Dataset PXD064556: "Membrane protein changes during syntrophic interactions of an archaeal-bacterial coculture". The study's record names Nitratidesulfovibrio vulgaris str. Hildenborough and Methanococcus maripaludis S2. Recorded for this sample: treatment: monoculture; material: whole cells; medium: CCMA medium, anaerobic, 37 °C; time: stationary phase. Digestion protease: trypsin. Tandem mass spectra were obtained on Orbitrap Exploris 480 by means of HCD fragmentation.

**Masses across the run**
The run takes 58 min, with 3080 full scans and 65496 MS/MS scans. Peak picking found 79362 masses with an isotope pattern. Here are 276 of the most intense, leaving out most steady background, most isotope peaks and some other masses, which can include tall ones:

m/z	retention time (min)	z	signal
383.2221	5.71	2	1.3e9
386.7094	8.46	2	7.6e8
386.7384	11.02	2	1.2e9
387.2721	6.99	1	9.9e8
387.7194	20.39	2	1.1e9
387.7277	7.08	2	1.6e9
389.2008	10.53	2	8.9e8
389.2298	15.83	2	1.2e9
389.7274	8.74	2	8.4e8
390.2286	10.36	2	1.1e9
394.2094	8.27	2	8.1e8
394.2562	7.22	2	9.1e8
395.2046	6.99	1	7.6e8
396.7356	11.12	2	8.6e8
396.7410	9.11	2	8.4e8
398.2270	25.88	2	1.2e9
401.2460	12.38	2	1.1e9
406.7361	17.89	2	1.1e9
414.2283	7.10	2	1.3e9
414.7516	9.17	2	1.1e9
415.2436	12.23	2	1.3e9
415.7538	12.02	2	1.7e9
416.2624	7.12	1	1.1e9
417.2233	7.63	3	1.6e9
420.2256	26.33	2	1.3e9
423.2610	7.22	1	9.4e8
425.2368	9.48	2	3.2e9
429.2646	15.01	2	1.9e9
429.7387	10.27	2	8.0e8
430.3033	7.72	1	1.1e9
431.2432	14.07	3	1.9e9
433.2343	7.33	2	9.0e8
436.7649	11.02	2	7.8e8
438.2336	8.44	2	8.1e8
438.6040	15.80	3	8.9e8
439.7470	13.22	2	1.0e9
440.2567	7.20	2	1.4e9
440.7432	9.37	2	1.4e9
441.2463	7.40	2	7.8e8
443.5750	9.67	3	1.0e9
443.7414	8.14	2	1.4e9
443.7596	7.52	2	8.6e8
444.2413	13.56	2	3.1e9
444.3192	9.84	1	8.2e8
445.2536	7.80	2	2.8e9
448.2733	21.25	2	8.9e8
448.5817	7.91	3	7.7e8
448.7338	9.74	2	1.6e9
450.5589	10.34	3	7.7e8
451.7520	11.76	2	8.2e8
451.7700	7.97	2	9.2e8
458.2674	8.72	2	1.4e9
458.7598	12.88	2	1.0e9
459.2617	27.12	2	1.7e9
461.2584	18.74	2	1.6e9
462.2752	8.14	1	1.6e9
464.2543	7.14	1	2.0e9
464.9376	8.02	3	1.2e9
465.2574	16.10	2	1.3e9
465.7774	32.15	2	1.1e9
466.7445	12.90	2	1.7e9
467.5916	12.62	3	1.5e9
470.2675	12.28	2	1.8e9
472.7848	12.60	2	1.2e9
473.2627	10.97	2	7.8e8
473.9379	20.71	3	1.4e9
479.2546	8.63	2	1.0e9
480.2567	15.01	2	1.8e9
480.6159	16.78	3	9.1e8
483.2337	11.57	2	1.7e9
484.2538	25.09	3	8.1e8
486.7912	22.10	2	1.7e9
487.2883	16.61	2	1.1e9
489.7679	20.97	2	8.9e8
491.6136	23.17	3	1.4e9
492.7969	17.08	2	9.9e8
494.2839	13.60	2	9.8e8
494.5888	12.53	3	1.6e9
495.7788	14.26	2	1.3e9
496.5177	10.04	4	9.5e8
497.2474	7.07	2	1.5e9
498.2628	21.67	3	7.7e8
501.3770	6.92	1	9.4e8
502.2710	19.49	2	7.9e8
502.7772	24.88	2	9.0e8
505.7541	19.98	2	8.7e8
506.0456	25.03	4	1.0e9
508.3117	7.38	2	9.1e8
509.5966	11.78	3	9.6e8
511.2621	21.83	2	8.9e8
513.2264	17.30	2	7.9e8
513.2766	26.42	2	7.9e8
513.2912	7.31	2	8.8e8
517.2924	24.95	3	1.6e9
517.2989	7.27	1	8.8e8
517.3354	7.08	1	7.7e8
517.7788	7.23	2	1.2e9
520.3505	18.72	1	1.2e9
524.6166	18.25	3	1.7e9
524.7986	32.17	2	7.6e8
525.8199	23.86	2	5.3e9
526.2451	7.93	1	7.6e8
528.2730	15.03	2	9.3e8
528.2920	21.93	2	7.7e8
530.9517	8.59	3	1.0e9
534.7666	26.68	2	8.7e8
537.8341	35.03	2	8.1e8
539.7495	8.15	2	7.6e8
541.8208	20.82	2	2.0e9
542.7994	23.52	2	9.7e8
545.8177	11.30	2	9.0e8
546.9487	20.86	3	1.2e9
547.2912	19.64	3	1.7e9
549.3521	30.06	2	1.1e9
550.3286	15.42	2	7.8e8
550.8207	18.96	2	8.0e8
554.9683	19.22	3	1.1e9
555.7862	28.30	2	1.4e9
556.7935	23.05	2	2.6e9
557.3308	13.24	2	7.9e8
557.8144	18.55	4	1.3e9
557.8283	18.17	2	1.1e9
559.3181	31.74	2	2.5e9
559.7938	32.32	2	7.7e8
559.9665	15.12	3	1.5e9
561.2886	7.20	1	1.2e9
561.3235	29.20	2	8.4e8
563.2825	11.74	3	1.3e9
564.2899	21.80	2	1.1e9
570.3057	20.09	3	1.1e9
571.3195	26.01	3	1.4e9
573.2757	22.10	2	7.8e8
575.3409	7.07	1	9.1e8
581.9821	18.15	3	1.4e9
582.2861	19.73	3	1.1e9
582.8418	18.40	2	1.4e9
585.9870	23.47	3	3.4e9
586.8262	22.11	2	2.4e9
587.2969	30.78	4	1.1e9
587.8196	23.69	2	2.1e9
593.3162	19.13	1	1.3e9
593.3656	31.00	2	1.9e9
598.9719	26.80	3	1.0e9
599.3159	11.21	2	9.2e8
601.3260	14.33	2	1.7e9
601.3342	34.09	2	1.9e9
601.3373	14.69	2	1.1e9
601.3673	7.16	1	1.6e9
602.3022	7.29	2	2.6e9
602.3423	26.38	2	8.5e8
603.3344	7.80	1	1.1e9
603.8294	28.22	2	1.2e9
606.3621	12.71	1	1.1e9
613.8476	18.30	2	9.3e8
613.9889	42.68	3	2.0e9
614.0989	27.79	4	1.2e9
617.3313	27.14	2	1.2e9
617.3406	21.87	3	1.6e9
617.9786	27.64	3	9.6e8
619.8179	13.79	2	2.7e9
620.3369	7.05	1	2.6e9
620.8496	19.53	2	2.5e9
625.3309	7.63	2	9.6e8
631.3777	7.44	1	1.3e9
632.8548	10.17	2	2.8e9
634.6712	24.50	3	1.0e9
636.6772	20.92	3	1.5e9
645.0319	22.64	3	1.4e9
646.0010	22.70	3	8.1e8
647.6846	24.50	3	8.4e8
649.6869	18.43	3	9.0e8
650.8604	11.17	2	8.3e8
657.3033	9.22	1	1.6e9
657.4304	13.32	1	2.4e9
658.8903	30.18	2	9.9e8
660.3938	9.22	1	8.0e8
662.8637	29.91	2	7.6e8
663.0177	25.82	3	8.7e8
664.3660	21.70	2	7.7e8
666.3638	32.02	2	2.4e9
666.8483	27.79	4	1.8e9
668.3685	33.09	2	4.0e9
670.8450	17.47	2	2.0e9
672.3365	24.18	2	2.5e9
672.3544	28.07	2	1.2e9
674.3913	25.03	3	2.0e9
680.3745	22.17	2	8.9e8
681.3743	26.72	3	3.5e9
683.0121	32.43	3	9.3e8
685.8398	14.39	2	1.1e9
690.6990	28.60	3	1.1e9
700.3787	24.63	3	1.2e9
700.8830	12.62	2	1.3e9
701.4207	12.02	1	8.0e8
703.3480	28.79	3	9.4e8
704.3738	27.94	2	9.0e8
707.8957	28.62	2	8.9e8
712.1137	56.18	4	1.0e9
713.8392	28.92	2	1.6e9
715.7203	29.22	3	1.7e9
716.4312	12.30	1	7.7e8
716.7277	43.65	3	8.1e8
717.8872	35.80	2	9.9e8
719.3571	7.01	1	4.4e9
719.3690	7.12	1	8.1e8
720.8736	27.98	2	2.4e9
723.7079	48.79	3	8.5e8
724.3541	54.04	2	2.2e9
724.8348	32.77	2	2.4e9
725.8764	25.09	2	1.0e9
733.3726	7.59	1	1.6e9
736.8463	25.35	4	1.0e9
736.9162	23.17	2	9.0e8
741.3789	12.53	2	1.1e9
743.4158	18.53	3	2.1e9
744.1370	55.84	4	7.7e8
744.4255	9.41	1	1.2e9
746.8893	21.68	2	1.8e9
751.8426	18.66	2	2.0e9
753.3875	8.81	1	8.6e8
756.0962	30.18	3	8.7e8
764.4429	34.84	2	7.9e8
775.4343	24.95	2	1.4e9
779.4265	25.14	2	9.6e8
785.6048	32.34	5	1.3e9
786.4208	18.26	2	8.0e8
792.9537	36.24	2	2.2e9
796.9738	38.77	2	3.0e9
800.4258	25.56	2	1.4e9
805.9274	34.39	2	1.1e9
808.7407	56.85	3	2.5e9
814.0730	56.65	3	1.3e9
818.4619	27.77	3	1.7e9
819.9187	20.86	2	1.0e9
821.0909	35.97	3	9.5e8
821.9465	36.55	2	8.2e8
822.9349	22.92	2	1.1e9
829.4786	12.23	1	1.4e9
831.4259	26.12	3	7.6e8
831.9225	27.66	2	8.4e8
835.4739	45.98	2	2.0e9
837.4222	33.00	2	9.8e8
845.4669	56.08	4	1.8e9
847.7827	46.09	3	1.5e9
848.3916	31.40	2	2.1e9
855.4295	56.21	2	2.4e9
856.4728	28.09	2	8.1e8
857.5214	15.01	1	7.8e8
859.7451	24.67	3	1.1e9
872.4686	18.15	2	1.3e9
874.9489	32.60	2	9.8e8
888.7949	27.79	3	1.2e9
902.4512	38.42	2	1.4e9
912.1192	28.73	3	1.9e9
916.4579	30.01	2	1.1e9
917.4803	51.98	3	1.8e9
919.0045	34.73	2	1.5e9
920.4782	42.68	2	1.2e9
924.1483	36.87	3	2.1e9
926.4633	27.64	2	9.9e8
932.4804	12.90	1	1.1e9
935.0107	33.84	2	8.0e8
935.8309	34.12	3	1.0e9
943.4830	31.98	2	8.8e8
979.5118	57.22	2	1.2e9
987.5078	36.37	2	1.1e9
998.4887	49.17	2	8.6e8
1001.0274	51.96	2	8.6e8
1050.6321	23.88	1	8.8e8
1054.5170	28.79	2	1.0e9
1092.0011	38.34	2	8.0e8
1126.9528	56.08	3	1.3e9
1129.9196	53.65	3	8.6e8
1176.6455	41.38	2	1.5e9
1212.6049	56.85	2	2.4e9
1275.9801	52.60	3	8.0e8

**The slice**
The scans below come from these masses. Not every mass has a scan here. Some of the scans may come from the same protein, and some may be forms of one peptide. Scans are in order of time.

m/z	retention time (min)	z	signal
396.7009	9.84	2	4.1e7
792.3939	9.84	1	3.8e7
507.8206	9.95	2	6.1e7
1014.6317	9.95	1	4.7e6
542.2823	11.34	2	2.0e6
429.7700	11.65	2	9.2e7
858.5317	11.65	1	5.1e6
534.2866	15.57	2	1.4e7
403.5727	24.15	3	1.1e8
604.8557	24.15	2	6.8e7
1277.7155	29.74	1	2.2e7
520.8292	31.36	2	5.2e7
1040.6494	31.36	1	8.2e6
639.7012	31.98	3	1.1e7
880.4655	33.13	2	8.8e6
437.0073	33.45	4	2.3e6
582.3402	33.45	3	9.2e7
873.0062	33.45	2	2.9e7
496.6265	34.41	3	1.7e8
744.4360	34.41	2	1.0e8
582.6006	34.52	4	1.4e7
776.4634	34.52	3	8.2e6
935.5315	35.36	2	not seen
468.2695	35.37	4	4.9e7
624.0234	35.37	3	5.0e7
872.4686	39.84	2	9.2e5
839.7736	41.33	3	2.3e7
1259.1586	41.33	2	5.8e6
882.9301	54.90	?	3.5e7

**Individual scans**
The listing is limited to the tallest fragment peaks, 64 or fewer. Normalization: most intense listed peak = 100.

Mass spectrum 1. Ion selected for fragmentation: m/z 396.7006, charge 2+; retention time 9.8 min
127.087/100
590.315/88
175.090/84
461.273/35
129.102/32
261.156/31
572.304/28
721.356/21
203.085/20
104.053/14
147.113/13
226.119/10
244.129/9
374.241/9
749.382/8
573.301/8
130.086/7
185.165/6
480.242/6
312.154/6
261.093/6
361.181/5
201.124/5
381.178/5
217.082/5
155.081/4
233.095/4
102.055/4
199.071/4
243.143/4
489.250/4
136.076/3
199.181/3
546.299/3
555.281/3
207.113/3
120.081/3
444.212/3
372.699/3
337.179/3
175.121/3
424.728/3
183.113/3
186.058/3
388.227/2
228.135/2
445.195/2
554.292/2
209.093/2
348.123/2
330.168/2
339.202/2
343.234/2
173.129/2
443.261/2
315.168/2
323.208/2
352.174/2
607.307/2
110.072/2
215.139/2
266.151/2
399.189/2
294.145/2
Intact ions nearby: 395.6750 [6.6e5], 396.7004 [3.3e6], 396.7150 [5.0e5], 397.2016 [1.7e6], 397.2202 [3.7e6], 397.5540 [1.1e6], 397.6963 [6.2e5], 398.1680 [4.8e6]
Matched peaks:
590.32 → y(5)
175.09 → a(2)
461.27 → y(4)
129.10 → y(1)-H2O
261.16 → y(2)
572.30 → y(5)-H2O
721.36 → y(6)
203.09 → b(2)
104.05 → imm M
147.11 → y(1)
244.13 → y(2)-NH3
374.24 → y(3)
130.09 → y(1)-NH3
312.15 → internal ESL-H2O
261.09 → internal ME
361.18 → y(6)^2
201.12 → internal SL
217.08 → internal ES
233.10 → internal ME-CO
102.06 → imm E
199.07 → internal ES-H2O
444.21 → internal ESLN
183.11 → internal SL-H2O
228.14 → internal LN
348.12 → internal MES
330.17 → internal ESL
173.13 → internal SL-CO
443.26 → y(4)-H2O
315.17 → internal SLN
352.17 → y(6)-H2O^2
What it could be: {"AMESLNK": "confident, 99%"}

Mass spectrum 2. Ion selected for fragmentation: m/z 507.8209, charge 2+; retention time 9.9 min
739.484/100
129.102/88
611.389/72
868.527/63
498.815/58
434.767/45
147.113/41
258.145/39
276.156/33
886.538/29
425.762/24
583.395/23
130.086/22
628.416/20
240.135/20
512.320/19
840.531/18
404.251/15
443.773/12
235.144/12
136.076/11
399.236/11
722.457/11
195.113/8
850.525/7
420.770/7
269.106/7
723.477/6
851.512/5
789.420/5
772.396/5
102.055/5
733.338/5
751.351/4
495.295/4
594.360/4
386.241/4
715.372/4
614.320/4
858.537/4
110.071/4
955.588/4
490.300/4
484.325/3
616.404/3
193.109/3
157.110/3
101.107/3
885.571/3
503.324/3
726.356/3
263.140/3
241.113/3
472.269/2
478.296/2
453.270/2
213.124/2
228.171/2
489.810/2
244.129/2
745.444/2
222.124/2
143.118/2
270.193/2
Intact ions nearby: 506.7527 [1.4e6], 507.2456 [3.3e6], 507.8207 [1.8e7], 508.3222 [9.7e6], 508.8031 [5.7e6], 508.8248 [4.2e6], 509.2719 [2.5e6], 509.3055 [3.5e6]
Matched peaks:
739.48 → b(6)
129.10 → y(1)-H2O
611.39 → b(5)
868.53 → b(7)
498.82 → precursor-H2O^2
434.77 → b(7)^2
147.11 → y(1)
258.15 → y(2)-H2O
276.16 → y(2)
425.76 → b(7)-H2O^2
583.40 → a(5)
130.09 → y(1)-NH3
512.32 → b(4)
840.53 → a(7)
404.25 → y(3)
399.24 → b(3)
722.46 → b(6)-NH3
102.06 → imm E
495.30 → b(4)-NH3
594.36 → b(5)-NH3
386.24 → y(3)-H2O
858.54 → y(7)
484.33 → a(4)
616.40 → y(5)
101.11 → imm K
503.32 → y(4)
228.17 → internal VK
745.44 → y(6)
270.19 → b(2)
What it could be: {"RLELVKEK": "confident, 99%"}

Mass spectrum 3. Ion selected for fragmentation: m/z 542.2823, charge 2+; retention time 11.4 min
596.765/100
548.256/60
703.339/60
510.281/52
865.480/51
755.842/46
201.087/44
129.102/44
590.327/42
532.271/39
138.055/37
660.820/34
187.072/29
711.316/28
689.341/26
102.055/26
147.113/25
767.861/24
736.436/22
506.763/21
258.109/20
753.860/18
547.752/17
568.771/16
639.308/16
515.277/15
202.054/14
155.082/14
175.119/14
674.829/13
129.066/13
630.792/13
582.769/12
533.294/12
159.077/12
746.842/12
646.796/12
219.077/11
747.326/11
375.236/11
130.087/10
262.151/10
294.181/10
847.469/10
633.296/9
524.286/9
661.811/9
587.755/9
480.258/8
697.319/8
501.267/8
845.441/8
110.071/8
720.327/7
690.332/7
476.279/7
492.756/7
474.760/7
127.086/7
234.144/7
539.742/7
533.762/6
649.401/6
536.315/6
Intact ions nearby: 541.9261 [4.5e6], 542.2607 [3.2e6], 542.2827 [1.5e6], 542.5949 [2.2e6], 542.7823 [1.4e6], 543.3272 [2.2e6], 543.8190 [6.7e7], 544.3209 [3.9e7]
Matched peaks:
510.28 → precursor-CH4SO^2
865.48 → y(7)
129.10 → y(1)-H2O
102.06 → imm E
147.11 → y(1)
736.44 → y(6)
506.76 → y(8)^2
155.08 → b(2)-CH4SO
219.08 → b(2)
130.09 → y(1)-NH3
294.18 → y(2)
847.47 → y(7)-H2O
474.76 → y(8)-CH4SO^2
533.76 → precursor-NH3^2
649.40 → y(5)
536.32 → y(4)
What it could be: {"AM(+15.99)ESLNKFK": "probable, 90%"}

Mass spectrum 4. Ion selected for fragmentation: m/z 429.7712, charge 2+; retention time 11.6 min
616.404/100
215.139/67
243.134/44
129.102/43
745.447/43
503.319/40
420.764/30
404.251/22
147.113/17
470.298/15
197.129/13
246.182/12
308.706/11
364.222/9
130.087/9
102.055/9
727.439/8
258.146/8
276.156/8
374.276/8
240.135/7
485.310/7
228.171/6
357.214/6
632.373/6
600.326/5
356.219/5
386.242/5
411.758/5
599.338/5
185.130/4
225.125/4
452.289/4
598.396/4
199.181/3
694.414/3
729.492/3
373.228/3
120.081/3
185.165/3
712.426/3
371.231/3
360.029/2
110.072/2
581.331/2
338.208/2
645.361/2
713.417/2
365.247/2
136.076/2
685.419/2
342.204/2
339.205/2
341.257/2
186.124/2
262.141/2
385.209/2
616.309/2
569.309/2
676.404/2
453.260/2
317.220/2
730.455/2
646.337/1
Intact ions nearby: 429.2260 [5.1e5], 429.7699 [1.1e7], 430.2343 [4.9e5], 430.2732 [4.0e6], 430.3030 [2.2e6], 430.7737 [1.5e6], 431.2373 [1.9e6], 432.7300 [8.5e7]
Against scan 2, this peptide measures about 156.10 Da lighter. Recurring here: scan 2's y(1), y(2), y(3), y(4), y(5) and y(6). Moved by the same mass: that scan's b(3) to 243.13 (b(2) here), b(4) to 356.22 (b(3) here), b(7) to 712.43 (b(6) here).
Matched peaks:
616.40 → y(5)
215.14 → a(2)
243.13 → b(2)
129.10 → y(1)-H2O
745.45 → y(6)
503.32 → y(4)
420.76 → precursor-H2O^2
404.25 → y(3)
147.11 → y(1)
470.30 → internal ELVK
308.71 → y(5)^2
364.22 → y(6)-H2O^2
130.09 → y(1)-NH3
102.06 → imm E
727.44 → y(6)-H2O
258.15 → y(2)-H2O
276.16 → y(2)
485.31 → y(4)-H2O
228.17 → internal VK
357.21 → internal VKE
356.22 → b(3)
386.24 → y(3)-H2O
225.13 → b(2)-H2O
598.40 → y(5)-H2O
694.41 → b(6)-H2O
373.23 → y(6)^2
712.43 → b(6)
338.21 → b(3)-H2O
342.20 → internal ELV
339.21 → internal VKE-H2O
341.26 → internal LVK
What it could be: {"LELVKEK": "probable, 95%"}

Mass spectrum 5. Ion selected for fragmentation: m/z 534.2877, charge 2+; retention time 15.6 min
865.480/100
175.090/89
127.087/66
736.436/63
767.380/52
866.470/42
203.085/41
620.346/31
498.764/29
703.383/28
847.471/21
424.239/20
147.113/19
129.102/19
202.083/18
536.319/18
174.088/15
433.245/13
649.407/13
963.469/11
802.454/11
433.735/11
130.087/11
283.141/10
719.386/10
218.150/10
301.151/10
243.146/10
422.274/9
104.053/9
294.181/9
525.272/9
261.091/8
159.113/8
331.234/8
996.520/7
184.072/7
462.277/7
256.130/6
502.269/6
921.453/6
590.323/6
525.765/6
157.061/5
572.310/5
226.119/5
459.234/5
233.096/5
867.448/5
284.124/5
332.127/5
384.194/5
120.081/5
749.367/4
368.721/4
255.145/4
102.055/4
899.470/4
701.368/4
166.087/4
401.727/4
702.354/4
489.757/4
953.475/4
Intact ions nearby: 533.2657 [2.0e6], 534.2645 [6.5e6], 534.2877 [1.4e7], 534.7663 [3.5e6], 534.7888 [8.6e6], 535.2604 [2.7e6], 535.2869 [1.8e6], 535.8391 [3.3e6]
Relative to scan 3, this peptide measures about 15.99 Da lighter. Shared peaks include that scan's y(1), y(2), y(4), y(5), y(6) and y(7). Shifted by that mass, divided by the ion's charge: that scan's b(2) to 203.09, y(8)^2 to 498.76.
Matched peaks:
865.48 → y(7)
175.09 → a(2)
736.44 → y(6)
203.09 → b(2)
498.76 → y(8)^2
847.47 → y(7)-H2O
424.24 → y(7)-H2O^2
147.11 → y(1)
129.10 → y(1)-H2O
536.32 → y(4)
433.25 → y(7)^2
649.41 → y(5)
130.09 → y(1)-NH3
243.15 → internal NK
422.27 → y(3)
104.05 → imm M
294.18 → y(2)
525.27 → precursor-H2O^2
261.09 → internal ME
996.52 → y(8)
921.45 → b(8)
525.77 → precursor-NH3^2
233.10 → internal ME-CO
332.13 → b(3)
120.08 → imm F
368.72 → y(6)^2
102.06 → imm E
489.76 → y(8)-H2O^2
What it could be: {"AMESLNKFK": "probable, 90%"}
Probable co-eluting peptide: NSVM(+15.99)SAMLAK, charge 2, m/z 534.27; its peaks: b(2) 202.08, y(2) 218.15, b(3) 301.15, y(3) 331.23, y(4) 462.28, y(6) 620.35, y(7) 767.38, y(9) 953.48

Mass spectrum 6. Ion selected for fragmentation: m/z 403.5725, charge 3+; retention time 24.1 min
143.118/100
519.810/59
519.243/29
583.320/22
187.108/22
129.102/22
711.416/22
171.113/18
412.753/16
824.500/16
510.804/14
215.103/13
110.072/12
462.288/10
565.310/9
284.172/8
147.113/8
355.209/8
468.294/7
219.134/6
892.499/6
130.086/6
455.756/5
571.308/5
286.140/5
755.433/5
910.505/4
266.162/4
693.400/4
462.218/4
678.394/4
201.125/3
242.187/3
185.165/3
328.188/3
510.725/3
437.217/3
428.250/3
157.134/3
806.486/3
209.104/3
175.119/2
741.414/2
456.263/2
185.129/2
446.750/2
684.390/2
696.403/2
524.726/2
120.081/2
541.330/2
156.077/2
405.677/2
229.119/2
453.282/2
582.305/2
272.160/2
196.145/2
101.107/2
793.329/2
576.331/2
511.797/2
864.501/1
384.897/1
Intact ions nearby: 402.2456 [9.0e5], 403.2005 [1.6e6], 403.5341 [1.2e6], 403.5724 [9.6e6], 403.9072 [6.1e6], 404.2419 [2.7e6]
Matched peaks:
143.12 → a(2)
583.32 → y(5)
187.11 → internal DV-CO
129.10 → y(1)-H2O
711.42 → y(6)
171.11 → b(2)
412.75 → y(7)^2
824.50 → y(7)
215.10 → internal DV
110.07 → imm H
462.29 → y(8)^2
565.31 → y(5)-H2O
284.17 → y(2)
147.11 → y(1)
355.21 → y(3)
468.29 → y(4)
130.09 → y(1)-NH3
286.14 → b(3)
266.16 → y(2)-H2O
693.40 → y(6)-H2O
201.13 → internal LD-CO
242.19 → internal LK
328.19 → internal LDV
437.22 → internal DIAH
428.25 → internal KDIA
157.13 → internal IA-CO
806.49 → y(7)-H2O
209.10 → internal AH
741.41 → b(7)
185.13 → internal IA
229.12 → internal LD
453.28 → y(8)-H2O^2
101.11 → imm K
What it could be: {"GLDVLKDIAHK": "confident, 99%"}

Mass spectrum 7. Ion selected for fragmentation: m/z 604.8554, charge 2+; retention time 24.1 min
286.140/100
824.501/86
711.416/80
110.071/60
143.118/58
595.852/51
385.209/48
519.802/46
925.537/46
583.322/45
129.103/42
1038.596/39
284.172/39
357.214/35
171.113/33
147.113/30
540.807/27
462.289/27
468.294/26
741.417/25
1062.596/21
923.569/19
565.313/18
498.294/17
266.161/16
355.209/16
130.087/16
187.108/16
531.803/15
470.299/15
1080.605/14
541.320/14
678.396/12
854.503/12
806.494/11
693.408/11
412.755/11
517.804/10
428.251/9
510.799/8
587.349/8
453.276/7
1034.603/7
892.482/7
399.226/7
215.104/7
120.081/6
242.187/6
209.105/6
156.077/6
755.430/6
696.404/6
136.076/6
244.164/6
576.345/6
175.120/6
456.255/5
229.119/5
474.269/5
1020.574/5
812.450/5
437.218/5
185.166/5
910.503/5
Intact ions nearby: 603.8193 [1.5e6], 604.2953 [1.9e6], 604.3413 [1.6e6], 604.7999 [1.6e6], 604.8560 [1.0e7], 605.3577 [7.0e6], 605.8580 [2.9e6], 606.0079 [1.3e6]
The same neutral mass as scan 6, at another charge and at about the same time. The peaks in common include scan 6's y(2), y(3), y(4), y(5), y(6), y(7), y(7)^2 and y(8)^2.
Matched peaks:
286.14 → b(3)
824.50 → y(7)
711.42 → y(6)
110.07 → imm H
143.12 → a(2)
595.85 → precursor-H2O^2
385.21 → b(4)
519.80 → y(9)^2
925.54 → b(9)
583.32 → y(5)
129.10 → y(1)-H2O
1038.60 → y(9)
284.17 → y(2)
357.21 → a(4)
171.11 → b(2)
147.11 → y(1)
462.29 → y(8)^2
468.29 → y(4)
741.42 → b(7)
1062.60 → b(10)
923.57 → y(8)
565.31 → y(5)-H2O
498.29 → b(5)
266.16 → y(2)-H2O
355.21 → y(3)
130.09 → y(1)-NH3
187.11 → internal DV-CO
531.80 → b(10)^2
470.30 → a(5)
854.50 → b(8)
806.49 → y(7)-H2O
693.41 → y(6)-H2O
412.76 → y(7)^2
428.25 → internal KDIA
510.80 → y(9)-H2O^2
1034.60 → a(10)
215.10 → internal DV
242.19 → internal LK
209.11 → internal AH
576.35 → y(10)^2
229.12 → internal LD
437.22 → internal DIAH
What it could be: {"GLDVLKDIAHK": "confident, 99%"}

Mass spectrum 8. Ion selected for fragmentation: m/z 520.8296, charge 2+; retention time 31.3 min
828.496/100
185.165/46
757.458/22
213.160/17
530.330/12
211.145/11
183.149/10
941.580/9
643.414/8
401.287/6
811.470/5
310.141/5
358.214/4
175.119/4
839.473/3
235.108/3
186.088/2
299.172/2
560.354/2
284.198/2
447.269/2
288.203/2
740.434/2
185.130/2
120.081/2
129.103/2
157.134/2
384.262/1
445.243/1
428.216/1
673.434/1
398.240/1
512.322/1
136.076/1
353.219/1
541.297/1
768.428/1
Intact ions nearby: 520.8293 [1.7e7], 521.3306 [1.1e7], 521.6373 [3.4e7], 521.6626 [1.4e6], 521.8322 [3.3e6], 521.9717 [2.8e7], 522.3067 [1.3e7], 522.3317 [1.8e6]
Matched peaks:
828.50 → y(7)
185.17 → a(2)
757.46 → y(6)
213.16 → b(2)
530.33 → y(4)
941.58 → y(8)
643.41 → y(5)
401.29 → y(3)
811.47 → y(7)-NH3
175.12 → y(1)
186.09 → internal AN
299.17 → internal IAN
284.20 → b(3)
288.20 → y(2)
740.43 → y(6)-NH3
185.13 → internal IA
157.13 → internal IA-CO
384.26 → y(3)-NH3
428.22 → internal ANLE
398.24 → b(4)
512.32 → y(4)-H2O
What it could be: {"VIANLELLR": "confident, 99%"}

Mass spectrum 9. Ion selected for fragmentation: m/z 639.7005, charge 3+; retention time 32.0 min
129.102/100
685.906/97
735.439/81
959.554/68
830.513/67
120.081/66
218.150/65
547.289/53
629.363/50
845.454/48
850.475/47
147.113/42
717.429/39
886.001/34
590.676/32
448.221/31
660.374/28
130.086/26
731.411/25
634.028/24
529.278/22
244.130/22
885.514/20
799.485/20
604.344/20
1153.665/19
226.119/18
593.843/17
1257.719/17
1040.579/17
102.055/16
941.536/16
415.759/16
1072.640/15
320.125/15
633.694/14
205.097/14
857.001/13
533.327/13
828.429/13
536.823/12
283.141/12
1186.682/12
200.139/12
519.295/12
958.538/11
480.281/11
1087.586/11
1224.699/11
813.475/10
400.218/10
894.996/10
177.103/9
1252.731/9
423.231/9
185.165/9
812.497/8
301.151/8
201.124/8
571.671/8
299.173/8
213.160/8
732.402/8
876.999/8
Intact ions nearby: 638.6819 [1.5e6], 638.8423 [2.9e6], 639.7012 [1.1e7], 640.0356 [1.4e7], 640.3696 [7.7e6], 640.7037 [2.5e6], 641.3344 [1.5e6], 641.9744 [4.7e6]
Matched peaks:
129.10 → y(1)-H2O
685.91 → y(12)^2
959.55 → y(8)
830.51 → y(7)
120.08 → imm F
218.15 → y(2)
547.29 → b(5)
629.36 → y(11)^2
845.45 → b(8)
850.48 → b(15)^2
147.11 → y(1)
717.43 → y(6)
886.00 → b(16)^2
590.68 → y(16)^3
448.22 → b(4)
660.37 → b(6)
130.09 → y(1)-NH3
731.41 → b(7)
634.03 → precursor-NH3^3
529.28 → b(5)-H2O
244.13 → internal DK
885.51 → y(16)^2
799.49 → y(14)^2
604.34 → y(5)
593.84 → y(10)^2
1257.72 → y(11)
102.06 → imm E
941.54 → y(8)-H2O
415.76 → y(7)^2
1072.64 → y(9)
320.13 → b(3)
633.69 → precursor-H2O^3
205.10 → b(2)
857.00 → y(15)^2
533.33 → y(14)^3
828.43 → b(8)-NH3
536.82 → y(9)^2
1186.68 → y(10)
200.14 → y(2)-H2O
519.30 → a(5)
958.54 → b(9)
480.28 → y(8)^2
1087.59 → b(10)
400.22 → internal GDKV
177.10 → a(2)
423.23 → b(8)^2
185.17 → internal VI-CO
812.50 → y(7)-H2O
301.15 → internal GDK
201.12 → y(2)-NH3
571.67 → y(15)^3
299.17 → internal IAN
213.16 → internal VI
What it could be: {"FGDKVIANLELLRTEAK": "confident, 99%"}

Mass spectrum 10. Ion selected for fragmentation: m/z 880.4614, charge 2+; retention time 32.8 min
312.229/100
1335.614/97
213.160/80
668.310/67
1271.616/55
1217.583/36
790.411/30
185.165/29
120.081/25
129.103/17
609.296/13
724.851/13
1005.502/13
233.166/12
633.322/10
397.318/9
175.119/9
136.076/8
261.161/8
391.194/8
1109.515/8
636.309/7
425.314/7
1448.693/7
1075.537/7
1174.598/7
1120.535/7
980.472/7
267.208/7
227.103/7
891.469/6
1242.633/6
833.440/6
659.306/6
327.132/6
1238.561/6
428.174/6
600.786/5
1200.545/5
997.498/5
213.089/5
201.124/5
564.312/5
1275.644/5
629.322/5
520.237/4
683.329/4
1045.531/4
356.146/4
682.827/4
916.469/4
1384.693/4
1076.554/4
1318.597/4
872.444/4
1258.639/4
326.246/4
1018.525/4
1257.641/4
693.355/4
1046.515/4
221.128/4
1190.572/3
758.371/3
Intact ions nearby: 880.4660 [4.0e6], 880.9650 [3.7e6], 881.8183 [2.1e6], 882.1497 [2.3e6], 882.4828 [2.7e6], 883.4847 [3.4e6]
Matched peaks:
312.23 → b(3)
1335.61 → y(11)
213.16 → b(2)
668.31 → y(11)^2
1271.62 → y(11)-CH4SO
185.17 → a(2)
724.85 → y(12)^2
633.32 → y(5)
397.32 → a(4)
175.12 → y(1)
391.19 → y(3)
1109.52 → y(9)
636.31 → y(11)-CH4SO^2
425.31 → b(4)
1448.69 → y(12)
980.47 → y(8)
227.10 → internal PE
833.44 → y(7)
659.31 → y(11)-H2O^2
1238.56 → y(10)
201.12 → internal SI
520.24 → y(4)
356.15 → internal PEE
916.47 → y(8)-CH4SO
1384.69 → y(12)-CH4SO
1318.60 → y(11)-NH3
What it could be: {"LVVIPEEM(+15.99)SILESER": "possible, 50%", "IVVIPEEM(+15.99)SILESER": "possible, 50%"}

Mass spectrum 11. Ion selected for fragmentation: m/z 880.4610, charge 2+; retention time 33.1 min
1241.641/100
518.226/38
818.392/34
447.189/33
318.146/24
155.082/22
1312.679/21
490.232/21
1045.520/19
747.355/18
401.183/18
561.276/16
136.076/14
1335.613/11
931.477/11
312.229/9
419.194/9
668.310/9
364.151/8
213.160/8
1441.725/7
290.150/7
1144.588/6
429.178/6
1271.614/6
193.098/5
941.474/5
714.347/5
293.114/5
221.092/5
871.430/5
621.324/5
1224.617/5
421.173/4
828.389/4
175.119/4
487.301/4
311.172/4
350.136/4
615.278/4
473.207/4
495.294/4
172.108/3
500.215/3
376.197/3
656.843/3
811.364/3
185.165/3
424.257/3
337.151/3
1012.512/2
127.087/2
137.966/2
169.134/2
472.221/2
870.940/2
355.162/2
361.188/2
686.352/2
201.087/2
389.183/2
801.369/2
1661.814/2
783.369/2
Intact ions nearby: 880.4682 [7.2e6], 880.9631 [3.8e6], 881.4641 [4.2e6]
Matched peaks:
1045.52 → y(9)-CH4SO
1335.61 → y(11)
312.23 → b(3)
668.31 → y(11)^2
213.16 → b(2)
1271.61 → y(11)-CH4SO
175.12 → y(1)
185.17 → a(2)
What it could be: {"LVVIPEEM(+15.99)SILESER": "possible, 45%", "IVVIPEEM(+15.99)SILESER": "possible, 45%"}

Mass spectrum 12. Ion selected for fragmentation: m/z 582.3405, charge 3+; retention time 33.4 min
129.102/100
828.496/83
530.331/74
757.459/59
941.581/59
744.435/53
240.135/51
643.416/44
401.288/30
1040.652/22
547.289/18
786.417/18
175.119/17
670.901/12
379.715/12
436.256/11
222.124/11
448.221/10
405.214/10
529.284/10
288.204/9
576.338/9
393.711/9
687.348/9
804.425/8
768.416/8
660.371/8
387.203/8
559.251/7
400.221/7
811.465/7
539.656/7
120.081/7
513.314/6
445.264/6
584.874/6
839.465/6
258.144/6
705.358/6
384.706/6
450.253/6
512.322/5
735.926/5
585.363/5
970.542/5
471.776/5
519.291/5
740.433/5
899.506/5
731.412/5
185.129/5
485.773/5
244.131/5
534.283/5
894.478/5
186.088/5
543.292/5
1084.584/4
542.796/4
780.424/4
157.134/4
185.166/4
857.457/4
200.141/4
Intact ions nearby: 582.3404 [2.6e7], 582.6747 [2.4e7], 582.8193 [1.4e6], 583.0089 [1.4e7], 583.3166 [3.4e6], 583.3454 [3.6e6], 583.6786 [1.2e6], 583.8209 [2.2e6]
Against scan 8, the neutral mass is about 704.36 Da heavier. Recurring here: scan 8's y(1), y(2), y(3), y(4), y(5), y(6), y(7) and y(8).
Matched peaks:
828.50 → y(7)
530.33 → y(4)
757.46 → y(6)
941.58 → y(8)
744.44 → y(13)^2
240.14 → b(2)-H2O
643.42 → y(5)
401.29 → y(3)
1040.65 → y(9)
786.42 → b(7)-H2O
175.12 → y(1)
670.90 → y(12)^2
448.22 → internal KFGD
405.21 → b(3)
288.20 → y(2)
576.34 → precursor-H2O^3
393.71 → b(7)-H2O^2
687.35 → b(6)-H2O
804.43 → b(7)
387.20 → b(3)-H2O
559.25 → b(5)-H2O
400.22 → internal GDKV
811.47 → y(7)-NH3
120.08 → imm F
584.87 → y(10)^2
258.14 → b(2)
705.36 → b(6)
450.25 → b(8)-H2O^2
512.32 → y(4)-H2O
735.93 → y(13)-NH3^2
970.54 → b(9)-H2O
740.43 → y(6)-NH3
899.51 → b(8)-H2O
185.13 → internal IA
485.77 → b(9)-H2O^2
244.13 → internal DK
186.09 → internal AN
543.29 → b(10)-NH3^2
1084.58 → b(10)-H2O
542.80 → b(10)-H2O^2
157.13 → internal IA-CO
What it could be: {"EKFGDKVIANLELLR": "confident, 99%"}

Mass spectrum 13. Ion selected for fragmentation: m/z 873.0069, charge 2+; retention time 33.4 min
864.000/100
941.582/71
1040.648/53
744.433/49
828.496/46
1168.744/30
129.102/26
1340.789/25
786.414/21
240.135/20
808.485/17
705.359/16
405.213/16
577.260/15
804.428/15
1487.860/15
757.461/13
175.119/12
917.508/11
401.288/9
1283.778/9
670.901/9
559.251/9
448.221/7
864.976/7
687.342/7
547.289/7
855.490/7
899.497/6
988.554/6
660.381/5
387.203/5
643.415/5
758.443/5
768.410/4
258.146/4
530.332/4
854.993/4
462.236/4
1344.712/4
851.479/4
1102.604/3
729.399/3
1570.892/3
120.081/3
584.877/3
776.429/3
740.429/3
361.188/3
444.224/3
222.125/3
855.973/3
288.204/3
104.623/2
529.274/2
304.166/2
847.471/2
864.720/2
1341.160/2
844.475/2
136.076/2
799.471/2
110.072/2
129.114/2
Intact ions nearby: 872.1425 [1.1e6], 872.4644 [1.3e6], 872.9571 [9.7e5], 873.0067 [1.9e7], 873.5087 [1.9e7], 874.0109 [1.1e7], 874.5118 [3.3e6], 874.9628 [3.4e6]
The same neutral mass as scan 12, at another charge and at about the same time. Recurring here: that scan's y(5), y(6), y(7), y(8), y(9), y(10)^2, y(12)^2 and y(13)^2.
Matched peaks:
864.00 → precursor-H2O^2
941.58 → y(8)
1040.65 → y(9)
744.43 → y(13)^2
828.50 → y(7)
1168.74 → y(10)
1340.79 → y(12)
786.41 → b(7)-H2O
240.14 → b(2)-H2O
808.49 → y(14)^2
705.36 → b(6)
405.21 → b(3)
577.26 → b(5)
804.43 → b(7)
1487.86 → y(13)
757.46 → y(6)
175.12 → y(1)
917.51 → b(8)
401.29 → y(3)
1283.78 → y(11)
670.90 → y(12)^2
559.25 → b(5)-H2O
448.22 → internal KFGD
687.34 → b(6)-H2O
899.50 → b(8)-H2O
988.55 → b(9)
387.20 → b(3)-H2O
643.42 → y(5)
258.15 → b(2)
530.33 → y(4)
462.24 → b(4)
1344.71 → b(12)
1102.60 → b(10)
729.40 → b(13)^2
1570.89 → b(14)
120.08 → imm F
584.88 → y(10)^2
776.43 → a(7)
740.43 → y(6)-NH3
444.22 → b(4)-H2O
288.20 → y(2)
799.47 → y(14)-H2O^2
129.11 → imm R
What it could be: {"EKFGDKVIANLELLR": "confident, 99%"}

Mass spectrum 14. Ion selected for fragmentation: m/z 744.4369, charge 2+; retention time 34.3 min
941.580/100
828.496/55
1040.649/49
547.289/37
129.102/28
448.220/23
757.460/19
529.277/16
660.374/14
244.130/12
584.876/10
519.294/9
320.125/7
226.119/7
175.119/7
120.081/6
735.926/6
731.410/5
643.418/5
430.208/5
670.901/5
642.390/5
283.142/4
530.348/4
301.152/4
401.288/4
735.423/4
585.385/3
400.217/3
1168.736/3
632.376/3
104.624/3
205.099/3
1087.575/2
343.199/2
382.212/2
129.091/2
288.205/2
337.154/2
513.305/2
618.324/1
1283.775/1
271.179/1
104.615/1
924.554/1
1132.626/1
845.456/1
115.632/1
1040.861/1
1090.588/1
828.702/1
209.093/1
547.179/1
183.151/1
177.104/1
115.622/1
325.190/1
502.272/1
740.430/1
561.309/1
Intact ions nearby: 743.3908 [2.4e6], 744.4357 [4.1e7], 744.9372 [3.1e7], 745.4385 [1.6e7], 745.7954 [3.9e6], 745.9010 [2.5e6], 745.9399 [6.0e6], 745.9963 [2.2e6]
Compared with scan 13, this peptide measures about 257.14 Da lighter. The peaks in common include that scan's y(6), y(7), y(8), y(9), y(10), y(10)^2, y(11) and y(12)^2. Moved by the same mass: that scan's b(4) to 205.10 (b(2) here), b(5) to 320.13 (b(3) here), b(6) to 448.22 (b(4) here), b(7) to 547.29 (b(5) here), b(8) to 660.37 (b(6) here).
Matched peaks:
941.58 → y(8)
828.50 → y(7)
1040.65 → y(9)
547.29 → b(5)
448.22 → b(4)
757.46 → y(6)
529.28 → b(5)-H2O
660.37 → b(6)
244.13 → internal DK
584.88 → y(10)^2
519.29 → a(5)
320.13 → b(3)
175.12 → y(1)
120.08 → imm F
735.93 → precursor-NH3^2
731.41 → b(7)
643.42 → y(5)
430.21 → b(4)-H2O
670.90 → y(12)^2
642.39 → y(11)^2
301.15 → internal GDK
401.29 → y(3)
735.42 → precursor-H2O^2
400.22 → internal GDKV
1168.74 → y(10)
632.38 → a(6)
205.10 → b(2)
1087.58 → b(10)
343.20 → internal DKV
288.21 → y(2)
513.31 → y(4)-NH3
1283.78 → y(11)
271.18 → y(2)-NH3
924.55 → y(8)-NH3
845.46 → b(8)
177.10 → a(2)
740.43 → y(6)-NH3
What it could be: {"FGDKVIANLELLR": "confident, 99%"}

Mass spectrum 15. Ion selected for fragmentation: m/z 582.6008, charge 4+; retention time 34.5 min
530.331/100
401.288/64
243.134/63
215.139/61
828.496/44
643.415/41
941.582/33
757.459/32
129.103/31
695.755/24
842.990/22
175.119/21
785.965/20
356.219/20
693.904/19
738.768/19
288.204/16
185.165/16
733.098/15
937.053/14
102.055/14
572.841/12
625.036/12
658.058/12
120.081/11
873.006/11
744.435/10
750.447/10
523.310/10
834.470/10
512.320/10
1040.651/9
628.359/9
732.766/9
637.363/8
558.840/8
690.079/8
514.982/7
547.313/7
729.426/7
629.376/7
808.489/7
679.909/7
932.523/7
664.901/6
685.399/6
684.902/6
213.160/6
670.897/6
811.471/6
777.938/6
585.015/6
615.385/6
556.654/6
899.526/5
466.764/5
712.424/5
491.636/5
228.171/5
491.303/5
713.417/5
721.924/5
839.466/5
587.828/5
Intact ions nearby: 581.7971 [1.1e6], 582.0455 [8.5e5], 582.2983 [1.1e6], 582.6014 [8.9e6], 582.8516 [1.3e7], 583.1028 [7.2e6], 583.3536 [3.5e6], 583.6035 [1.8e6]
Against scan 12, this peptide measures about 582.37 Da heavier. The peaks in common include that scan's y(4), y(5), y(6), y(7), y(8), y(9), y(12)^2 and y(13)^2.
Matched peaks:
530.33 → y(4)
401.29 → y(3)
243.13 → b(2)
215.14 → a(2)
828.50 → y(7)
643.42 → y(5)
941.58 → y(8)
757.46 → y(6)
695.76 → y(18)^3
842.99 → b(15)^2
175.12 → y(1)
785.97 → b(14)^2
356.22 → b(3)
693.90 → b(12)^2
738.77 → y(19)^3
288.20 → y(2)
185.17 → internal LV-CO
937.05 → y(16)^2
102.06 → imm E
625.04 → y(16)^3
658.06 → y(17)^3
120.08 → imm F
873.01 → y(15)^2
744.44 → y(13)^2
750.45 → b(13)^2
834.47 → b(15)-NH3^2
512.32 → y(4)-H2O
1040.65 → y(9)
808.49 → y(14)^2
685.40 → b(12)-NH3^2
684.90 → b(12)-H2O^2
213.16 → internal LV
670.90 → y(12)^2
811.47 → y(7)-NH3
899.53 → b(16)^2
712.42 → b(6)
228.17 → internal VK
What it could be: {"LELVKEKFGDKVIANLELLR": "confident, 99%"}

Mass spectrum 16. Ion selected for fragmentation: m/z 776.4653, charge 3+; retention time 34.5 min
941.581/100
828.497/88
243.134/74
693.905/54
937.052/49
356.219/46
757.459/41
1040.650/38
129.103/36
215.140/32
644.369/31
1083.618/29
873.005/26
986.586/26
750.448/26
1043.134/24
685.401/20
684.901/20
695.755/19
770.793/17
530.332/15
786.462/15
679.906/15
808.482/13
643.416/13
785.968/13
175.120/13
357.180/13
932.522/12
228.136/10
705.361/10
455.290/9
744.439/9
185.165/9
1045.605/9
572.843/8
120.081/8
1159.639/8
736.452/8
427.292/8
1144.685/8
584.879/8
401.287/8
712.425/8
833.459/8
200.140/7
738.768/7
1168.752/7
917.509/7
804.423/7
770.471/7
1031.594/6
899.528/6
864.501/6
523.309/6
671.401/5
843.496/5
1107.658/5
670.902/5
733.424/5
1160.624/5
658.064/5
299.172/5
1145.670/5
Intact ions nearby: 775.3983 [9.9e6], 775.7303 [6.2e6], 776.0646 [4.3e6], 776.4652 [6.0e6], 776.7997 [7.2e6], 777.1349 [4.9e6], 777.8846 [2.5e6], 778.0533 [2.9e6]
Same neutral mass as scan 15, at another charge and at about the same time. Recurring here: scan 15's y(12)^2, y(13)^2, y(14)^2, y(15)^2, y(16)^2, y(17)^3, y(18)^3 and y(19)^3.
Matched peaks:
941.58 → y(8)
828.50 → y(7)
243.13 → b(2)
693.91 → b(12)^2
937.05 → y(16)^2
356.22 → b(3)
757.46 → y(6)
1040.65 → y(9)
215.14 → a(2)
644.37 → b(11)^2
873.01 → y(15)^2
986.59 → y(17)^2
750.45 → b(13)^2
1043.13 → y(18)^2
685.40 → b(12)-H2O^2 M+1
684.90 → b(12)-H2O^2
695.76 → y(18)^3
770.79 → precursor-NH3^3
530.33 → y(4)
808.48 → y(14)^2
643.42 → y(5)
785.97 → b(14)^2
175.12 → y(1)
357.18 → internal NLE
228.14 → internal NL
455.29 → b(4)
744.44 → y(13)^2
120.08 → imm F
1159.64 → b(10)
427.29 → a(4)
584.88 → y(10)^2
401.29 → y(3)
712.43 → b(6)
200.14 → internal NL-CO
738.77 → y(19)^3
1168.75 → y(10)
899.53 → b(16)^2
671.40 → y(12)^2 M+1
1107.66 → y(19)^2
670.90 → y(12)^2
658.06 → y(17)^3
299.17 → internal IAN
What it could be: {"LELVKEKFGDKVIANLELLR": "confident, 99%"}

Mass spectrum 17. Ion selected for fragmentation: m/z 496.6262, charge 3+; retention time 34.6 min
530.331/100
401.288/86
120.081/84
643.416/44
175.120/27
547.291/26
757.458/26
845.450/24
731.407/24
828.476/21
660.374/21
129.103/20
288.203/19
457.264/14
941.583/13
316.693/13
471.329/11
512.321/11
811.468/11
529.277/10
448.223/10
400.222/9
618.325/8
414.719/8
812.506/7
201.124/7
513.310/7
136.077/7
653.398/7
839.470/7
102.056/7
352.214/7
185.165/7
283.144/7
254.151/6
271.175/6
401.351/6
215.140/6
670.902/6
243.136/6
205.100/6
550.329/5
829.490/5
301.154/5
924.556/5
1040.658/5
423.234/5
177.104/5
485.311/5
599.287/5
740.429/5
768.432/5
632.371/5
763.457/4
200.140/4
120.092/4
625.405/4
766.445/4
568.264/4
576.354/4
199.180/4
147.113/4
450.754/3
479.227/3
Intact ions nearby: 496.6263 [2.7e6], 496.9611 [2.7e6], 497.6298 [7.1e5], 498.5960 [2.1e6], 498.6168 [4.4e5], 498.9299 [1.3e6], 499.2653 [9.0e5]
The same neutral mass as scan 14, in a different charge state and at about the same time. Recurring here: scan 14's y(1), y(2), y(3), y(5), y(6), y(8), y(9) and y(12)^2.
Matched peaks:
530.33 → y(4)
401.29 → y(3)
120.08 → imm F
643.42 → y(5)
175.12 → y(1)
547.29 → b(5)
757.46 → y(6)
845.45 → b(8)
731.41 → b(7)
660.37 → b(6)
288.20 → y(2)
941.58 → y(8)
512.32 → y(4)-H2O
811.47 → y(7)-NH3
529.28 → b(5)-H2O
448.22 → b(4)
400.22 → internal GDKV
414.72 → b(8)-NH3^2
513.31 → y(4)-NH3
102.06 → imm E
271.18 → y(2)-NH3
215.14 → internal LE-CO
670.90 → y(12)^2
243.14 → internal LE
205.10 → b(2)
301.15 → internal GDK
924.56 → y(8)-NH3
1040.66 → y(9)
423.23 → b(8)^2
177.10 → a(2)
740.43 → y(6)-NH3
625.41 → y(5)-H2O
576.35 → y(10)-NH3^2
What it could be: {"FGDKVIANLELLR": "confident, 99%"}

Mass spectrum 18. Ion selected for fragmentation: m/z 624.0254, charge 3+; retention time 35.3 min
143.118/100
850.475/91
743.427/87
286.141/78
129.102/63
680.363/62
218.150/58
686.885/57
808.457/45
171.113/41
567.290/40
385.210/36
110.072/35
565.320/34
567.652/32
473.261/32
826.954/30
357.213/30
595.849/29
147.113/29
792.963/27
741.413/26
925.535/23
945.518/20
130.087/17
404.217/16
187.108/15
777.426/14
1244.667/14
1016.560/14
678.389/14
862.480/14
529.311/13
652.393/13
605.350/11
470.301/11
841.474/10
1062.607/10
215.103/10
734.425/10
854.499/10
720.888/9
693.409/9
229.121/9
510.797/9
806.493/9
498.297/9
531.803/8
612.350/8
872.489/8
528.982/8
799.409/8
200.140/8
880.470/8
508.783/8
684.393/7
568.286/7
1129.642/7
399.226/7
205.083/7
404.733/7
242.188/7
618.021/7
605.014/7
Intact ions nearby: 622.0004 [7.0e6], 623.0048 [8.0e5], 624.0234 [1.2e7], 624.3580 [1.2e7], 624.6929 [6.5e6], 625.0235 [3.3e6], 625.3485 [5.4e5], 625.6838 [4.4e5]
Relative to scan 7, this peptide measures about 661.36 Da heavier. Recurring here: scan 7's b(4), b(5), b(7), b(8), b(9), b(10), b(10)^2 and y(1). Shifted by that mass, divided by the ion's charge: that scan's y(2) to 945.52 (y(8) here), y(3) to 1016.56 (y(9) here), y(4) to 1129.64 (y(10) here), y(5) to 1244.67 (y(11) here), y(7)^2 to 743.43 (y(13)^2 here).
Matched peaks:
143.12 → a(2)
850.48 → y(15)^2
743.43 → y(13)^2
286.14 → b(3)
129.10 → y(1)-H2O
680.36 → y(6)
218.15 → y(2)
686.89 → y(12)^2
808.46 → y(7)
171.11 → b(2)
385.21 → b(4)
110.07 → imm H
565.32 → y(10)^2
473.26 → y(8)^2
826.95 → b(15)^2
357.21 → a(4)
595.85 → b(11)^2
147.11 → y(1)
792.96 → y(14)^2
741.41 → b(7)
925.54 → b(9)
945.52 → y(8)
130.09 → y(1)-NH3
404.22 → y(4)
187.11 → internal DV-CO
1244.67 → y(11)
1016.56 → y(9)
862.48 → b(16)^2
652.39 → b(12)^2
605.35 → y(16)^3 M+1
470.30 → a(5)
841.47 → y(15)-H2O^2
1062.61 → b(10)
215.10 → internal DV
734.43 → y(13)-H2O^2
854.50 → b(8)
229.12 → internal LD
498.30 → b(5)
531.80 → b(10)^2
200.14 → y(2)-H2O
508.78 → y(9)^2
1129.64 → y(10)
404.73 → y(7)^2
242.19 → internal LK
618.02 → precursor-H2O^3
605.01 → y(16)^3
What it could be: {"GLDVLKDIAHKLYGEAK": "confident, 99%"}

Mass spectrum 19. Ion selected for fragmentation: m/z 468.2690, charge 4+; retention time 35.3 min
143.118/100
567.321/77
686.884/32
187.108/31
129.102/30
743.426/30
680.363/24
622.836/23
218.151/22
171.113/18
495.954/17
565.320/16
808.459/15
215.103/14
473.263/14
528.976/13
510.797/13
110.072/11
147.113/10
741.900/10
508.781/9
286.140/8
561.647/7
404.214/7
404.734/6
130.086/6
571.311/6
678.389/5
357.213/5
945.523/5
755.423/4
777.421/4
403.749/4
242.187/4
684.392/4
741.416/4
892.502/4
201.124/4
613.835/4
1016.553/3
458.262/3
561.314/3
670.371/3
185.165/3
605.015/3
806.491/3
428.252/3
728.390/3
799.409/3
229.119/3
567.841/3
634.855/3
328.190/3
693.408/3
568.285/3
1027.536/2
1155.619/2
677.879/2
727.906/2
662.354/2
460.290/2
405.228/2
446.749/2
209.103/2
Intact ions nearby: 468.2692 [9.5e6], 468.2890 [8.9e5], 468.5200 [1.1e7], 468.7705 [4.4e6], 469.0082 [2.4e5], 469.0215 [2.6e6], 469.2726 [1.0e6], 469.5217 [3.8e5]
The same neutral mass as scan 18, in a different charge state and at about the same time. Recurring here: scan 18's y(8), y(8)^2, y(9), y(9)^2, y(10)^2, y(12)^2, y(13)^2 and y(16)^3.
Matched peaks:
143.12 → a(2)
567.32 → y(15)^3
686.88 → y(12)^2
187.11 → internal DV-CO
129.10 → y(1)-H2O
743.43 → y(13)^2
680.36 → y(6)
622.84 → y(11)^2
218.15 → y(2)
171.11 → b(2)
495.95 → y(13)^3
565.32 → y(10)^2
808.46 → y(7)
215.10 → internal DV
473.26 → y(8)^2
528.98 → y(14)^3
110.07 → imm H
147.11 → y(1)
508.78 → y(9)^2
286.14 → b(3)
404.21 → y(4)
404.73 → y(7)^2
130.09 → y(1)-NH3
357.21 → internal LKD
945.52 → y(8)
242.19 → internal LK
741.42 → b(7)
201.12 → y(2)-NH3
613.84 → y(11)-H2O^2
1016.55 → y(9)
458.26 → y(12)^3
605.02 → y(16)^3
428.25 → internal KDIA
229.12 → internal LD
328.19 → internal LDV
677.88 → y(12)-H2O^2
662.35 → y(6)-H2O
209.10 → internal AH
What it could be: {"GLDVLKDIAHKLYGEAK": "confident, 99%"}

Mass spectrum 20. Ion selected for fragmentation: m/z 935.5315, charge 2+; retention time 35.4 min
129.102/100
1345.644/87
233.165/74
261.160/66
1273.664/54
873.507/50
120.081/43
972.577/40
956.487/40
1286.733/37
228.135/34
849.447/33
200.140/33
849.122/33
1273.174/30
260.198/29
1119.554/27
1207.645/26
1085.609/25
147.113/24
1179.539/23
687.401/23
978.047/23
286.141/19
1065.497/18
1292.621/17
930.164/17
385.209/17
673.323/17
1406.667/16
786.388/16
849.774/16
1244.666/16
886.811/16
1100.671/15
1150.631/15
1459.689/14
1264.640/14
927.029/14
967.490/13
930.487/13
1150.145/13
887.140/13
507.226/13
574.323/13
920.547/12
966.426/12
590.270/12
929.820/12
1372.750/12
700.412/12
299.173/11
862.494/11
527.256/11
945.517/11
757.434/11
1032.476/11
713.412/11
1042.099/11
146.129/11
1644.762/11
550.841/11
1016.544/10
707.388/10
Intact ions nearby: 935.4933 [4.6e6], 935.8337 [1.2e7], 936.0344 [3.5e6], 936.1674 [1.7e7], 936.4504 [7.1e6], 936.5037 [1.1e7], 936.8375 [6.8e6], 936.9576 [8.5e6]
The same neutral mass as scan 19, at another charge and at about the same time. Recurring here: scan 19's b(3), y(1) and y(8).
Matched peaks:
129.10 → y(1)-H2O
200.14 → y(2)-H2O
147.11 → y(1)
286.14 → b(3)
385.21 → b(4)
1244.67 → y(11)
1372.75 → y(12)
945.52 → y(8)
What it could be: {"GLDVLKDIAHKLYGEAK": "probable, 90%"}
Probable co-eluting peptide: FLMDESKDVNINIGEKVSVLNAEIK, charge 3, m/z 935.83; its peaks: y(2) 260.20, b(2) 261.16, b(4) 507.23, y(5) 574.32, y(6) 687.40, y(8) 873.51, b(8) 966.43, y(9) 972.58, b(9) 1065.50, y(10) 1100.67, b(10) 1179.54, y(12) 1286.73, b(11) 1292.62, b(12) 1406.67

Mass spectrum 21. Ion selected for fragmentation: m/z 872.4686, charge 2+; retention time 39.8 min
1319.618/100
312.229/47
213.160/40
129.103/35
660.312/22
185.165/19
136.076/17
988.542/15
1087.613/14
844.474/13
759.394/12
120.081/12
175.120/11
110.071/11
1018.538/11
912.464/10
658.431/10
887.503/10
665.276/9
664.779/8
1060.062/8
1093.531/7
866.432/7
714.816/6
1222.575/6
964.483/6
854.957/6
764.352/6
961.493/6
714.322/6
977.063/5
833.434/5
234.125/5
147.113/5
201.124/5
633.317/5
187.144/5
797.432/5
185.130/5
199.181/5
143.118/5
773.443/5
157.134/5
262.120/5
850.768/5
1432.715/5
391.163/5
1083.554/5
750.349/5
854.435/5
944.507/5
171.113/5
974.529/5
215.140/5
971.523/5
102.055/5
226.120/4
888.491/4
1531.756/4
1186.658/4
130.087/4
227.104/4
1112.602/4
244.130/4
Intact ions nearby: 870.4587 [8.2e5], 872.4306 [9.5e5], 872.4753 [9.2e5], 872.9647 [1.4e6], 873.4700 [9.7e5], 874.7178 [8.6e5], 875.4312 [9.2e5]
Matched peaks:
1319.62 → y(11)
312.23 → b(3)
213.16 → b(2)
660.31 → y(11)^2
185.17 → a(2)
175.12 → y(1)
1093.53 → y(9)
1222.58 → y(10)
964.48 → y(8)
833.43 → y(7)
201.12 → internal SI
633.32 → y(5)
1432.72 → y(12)
102.06 → imm E
1531.76 → y(13)
227.10 → internal PE
What it could be: {"LVVIPEEMSILESER": "possible, 50%", "IVVIPEEMSILESER": "possible, 50%"}

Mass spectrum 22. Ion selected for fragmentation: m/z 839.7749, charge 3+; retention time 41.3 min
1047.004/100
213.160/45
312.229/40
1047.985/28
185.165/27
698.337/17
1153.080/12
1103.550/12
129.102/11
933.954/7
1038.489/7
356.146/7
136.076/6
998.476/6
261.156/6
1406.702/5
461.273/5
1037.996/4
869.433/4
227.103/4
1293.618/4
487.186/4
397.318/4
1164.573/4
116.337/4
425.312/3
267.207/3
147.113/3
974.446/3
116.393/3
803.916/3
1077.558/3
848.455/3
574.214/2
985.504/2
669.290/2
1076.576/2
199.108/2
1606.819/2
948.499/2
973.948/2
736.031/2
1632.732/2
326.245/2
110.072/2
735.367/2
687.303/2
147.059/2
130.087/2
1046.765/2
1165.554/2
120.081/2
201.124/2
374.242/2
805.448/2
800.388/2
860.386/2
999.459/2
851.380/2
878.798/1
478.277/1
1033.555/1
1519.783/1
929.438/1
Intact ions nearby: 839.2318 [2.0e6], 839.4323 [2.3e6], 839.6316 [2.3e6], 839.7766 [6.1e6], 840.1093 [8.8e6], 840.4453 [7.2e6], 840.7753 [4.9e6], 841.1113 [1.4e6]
Against scan 1, this peptide measures about 1724.92 Da heavier. Shared peaks include scan 1's y(1), y(2), y(3) and y(4).
Matched peaks:
1047.00 → y(18)^2
213.16 → b(2)
312.23 → b(3)
185.17 → a(2)
1153.08 → y(20)^2
1103.55 → y(19)^2
129.10 → y(1)-H2O
933.95 → y(16)^2
1038.49 → y(18)-NH3^2
356.15 → internal PEE
998.48 → y(17)^2
261.16 → y(2)
1406.70 → y(12)
461.27 → y(4)
1038.00 → y(18)-H2O^2
869.43 → y(15)^2
227.10 → internal PE
1293.62 → y(11)
487.19 → internal PEEM
397.32 → a(4)
1164.57 → y(10)
425.31 → b(4)
147.11 → y(1)
803.92 → y(14)^2
199.11 → internal PE-CO
1606.82 → y(14)
948.50 → y(8)
736.03 → y(19)^3
687.30 → internal PEEMSI
130.09 → y(1)-NH3
201.12 → internal SI
374.24 → y(3)
1519.78 → y(13)
What it could be: {"LVVIPEEMSILESERAMESLNK": "confident, 98%"}

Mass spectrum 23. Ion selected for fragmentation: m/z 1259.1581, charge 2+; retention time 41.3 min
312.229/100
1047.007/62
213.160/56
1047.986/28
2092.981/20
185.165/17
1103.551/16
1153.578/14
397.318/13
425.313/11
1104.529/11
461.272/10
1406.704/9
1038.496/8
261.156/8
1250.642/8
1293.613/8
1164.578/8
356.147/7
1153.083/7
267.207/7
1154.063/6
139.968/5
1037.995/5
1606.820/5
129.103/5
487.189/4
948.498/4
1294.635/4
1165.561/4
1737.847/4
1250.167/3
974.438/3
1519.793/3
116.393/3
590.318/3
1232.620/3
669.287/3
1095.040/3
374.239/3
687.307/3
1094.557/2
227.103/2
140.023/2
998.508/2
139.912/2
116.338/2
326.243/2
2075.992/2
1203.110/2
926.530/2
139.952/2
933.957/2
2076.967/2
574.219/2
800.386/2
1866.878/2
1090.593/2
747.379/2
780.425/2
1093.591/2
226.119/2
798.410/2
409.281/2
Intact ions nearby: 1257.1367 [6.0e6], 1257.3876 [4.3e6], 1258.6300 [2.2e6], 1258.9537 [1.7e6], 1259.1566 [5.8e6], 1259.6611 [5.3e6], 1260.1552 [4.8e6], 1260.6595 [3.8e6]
The same neutral mass as scan 22, in a different charge state and at about the same time. Shared peaks include scan 22's y(11), y(12), y(13), y(14), y(16)^2, y(18)^2, y(19)^2 and y(20)^2.
Matched peaks:
312.23 → b(3)
1047.01 → y(18)^2
213.16 → b(2)
2092.98 → y(18)
185.17 → a(2)
1103.55 → y(19)^2
1153.58 → y(20)^2 M+1
397.32 → a(4)
425.31 → b(4)
461.27 → y(4)
1406.70 → y(12)
1038.50 → y(18)-NH3^2
261.16 → y(2)
1250.64 → precursor-NH3^2
1293.61 → y(11)
1164.58 → y(10)
356.15 → internal PEE
1153.08 → y(20)^2
1038.00 → y(18)-H2O^2
1606.82 → y(14)
129.10 → y(1)-H2O
487.19 → internal PEEM
948.50 → y(8)
1737.85 → y(15)
1250.17 → precursor-H2O^2
1519.79 → y(13)
590.32 → y(5)
1095.04 → y(19)-NH3^2
374.24 → y(3)
687.31 → internal PEEMSI
227.10 → internal PE
998.51 → b(9)
2075.99 → y(18)-NH3
933.96 → y(16)^2
574.22 → internal PEEMS
1866.88 → y(16)
1093.59 → b(10)-H2O
409.28 → internal VVIP
What it could be: {"LVVIPEEMSILESERAMESLNK": "confident, 99%"}

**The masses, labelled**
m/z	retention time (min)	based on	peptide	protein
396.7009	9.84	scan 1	AMESLNK	arsA
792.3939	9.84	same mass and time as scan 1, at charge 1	AMESLNK	arsA
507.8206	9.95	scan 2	RLELVKEK	arsA
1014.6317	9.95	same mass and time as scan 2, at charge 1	RLELVKEK	arsA
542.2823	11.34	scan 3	AM(+15.99)ESLNKFK	arsA
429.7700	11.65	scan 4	LELVKEK	arsA
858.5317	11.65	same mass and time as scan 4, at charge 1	LELVKEK	arsA
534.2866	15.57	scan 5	AMESLNKFK	arsA
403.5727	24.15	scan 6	GLDVLKDIAHK	arsA
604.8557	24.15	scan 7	GLDVLKDIAHK	arsA
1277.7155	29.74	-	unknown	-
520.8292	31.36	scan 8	VIANLELLR	arsA
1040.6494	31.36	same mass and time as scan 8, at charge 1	VIANLELLR	arsA
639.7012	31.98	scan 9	FGDKVIANLELLRTEAK	arsA
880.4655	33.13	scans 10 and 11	LVVIPEEM(+15.99)SILESER (I or L uncertain)	arsA
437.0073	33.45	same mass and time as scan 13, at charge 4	EKFGDKVIANLELLR	arsA
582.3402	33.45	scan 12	EKFGDKVIANLELLR	arsA
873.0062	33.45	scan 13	EKFGDKVIANLELLR	arsA
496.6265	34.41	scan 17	FGDKVIANLELLR	arsA
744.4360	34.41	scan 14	FGDKVIANLELLR	arsA
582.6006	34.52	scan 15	LELVKEKFGDKVIANLELLR	arsA
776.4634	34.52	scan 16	LELVKEKFGDKVIANLELLR	arsA
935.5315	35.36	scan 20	GLDVLKDIAHKLYGEAK	arsA
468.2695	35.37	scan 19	GLDVLKDIAHKLYGEAK	arsA
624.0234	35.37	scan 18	GLDVLKDIAHKLYGEAK	arsA
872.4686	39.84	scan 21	LVVIPEEMSILESER (I or L uncertain)	arsA
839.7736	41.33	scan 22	LVVIPEEMSILESERAMESLNK	arsA
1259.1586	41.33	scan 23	LVVIPEEMSILESERAMESLNK	arsA
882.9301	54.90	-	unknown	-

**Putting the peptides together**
- Scans 1, 2, 3, 4, 5, 6, 7, 8, 9, 10, 11, 12, 13, 14, 15, 16, 17, 18, 19, 20, 21, 22 and 23: 13 peptides of Putative arsenical pump-driving ATPase (arsA, Q6M0V5). These scans cover residues 240-263 and 294-335 of its 345 residues.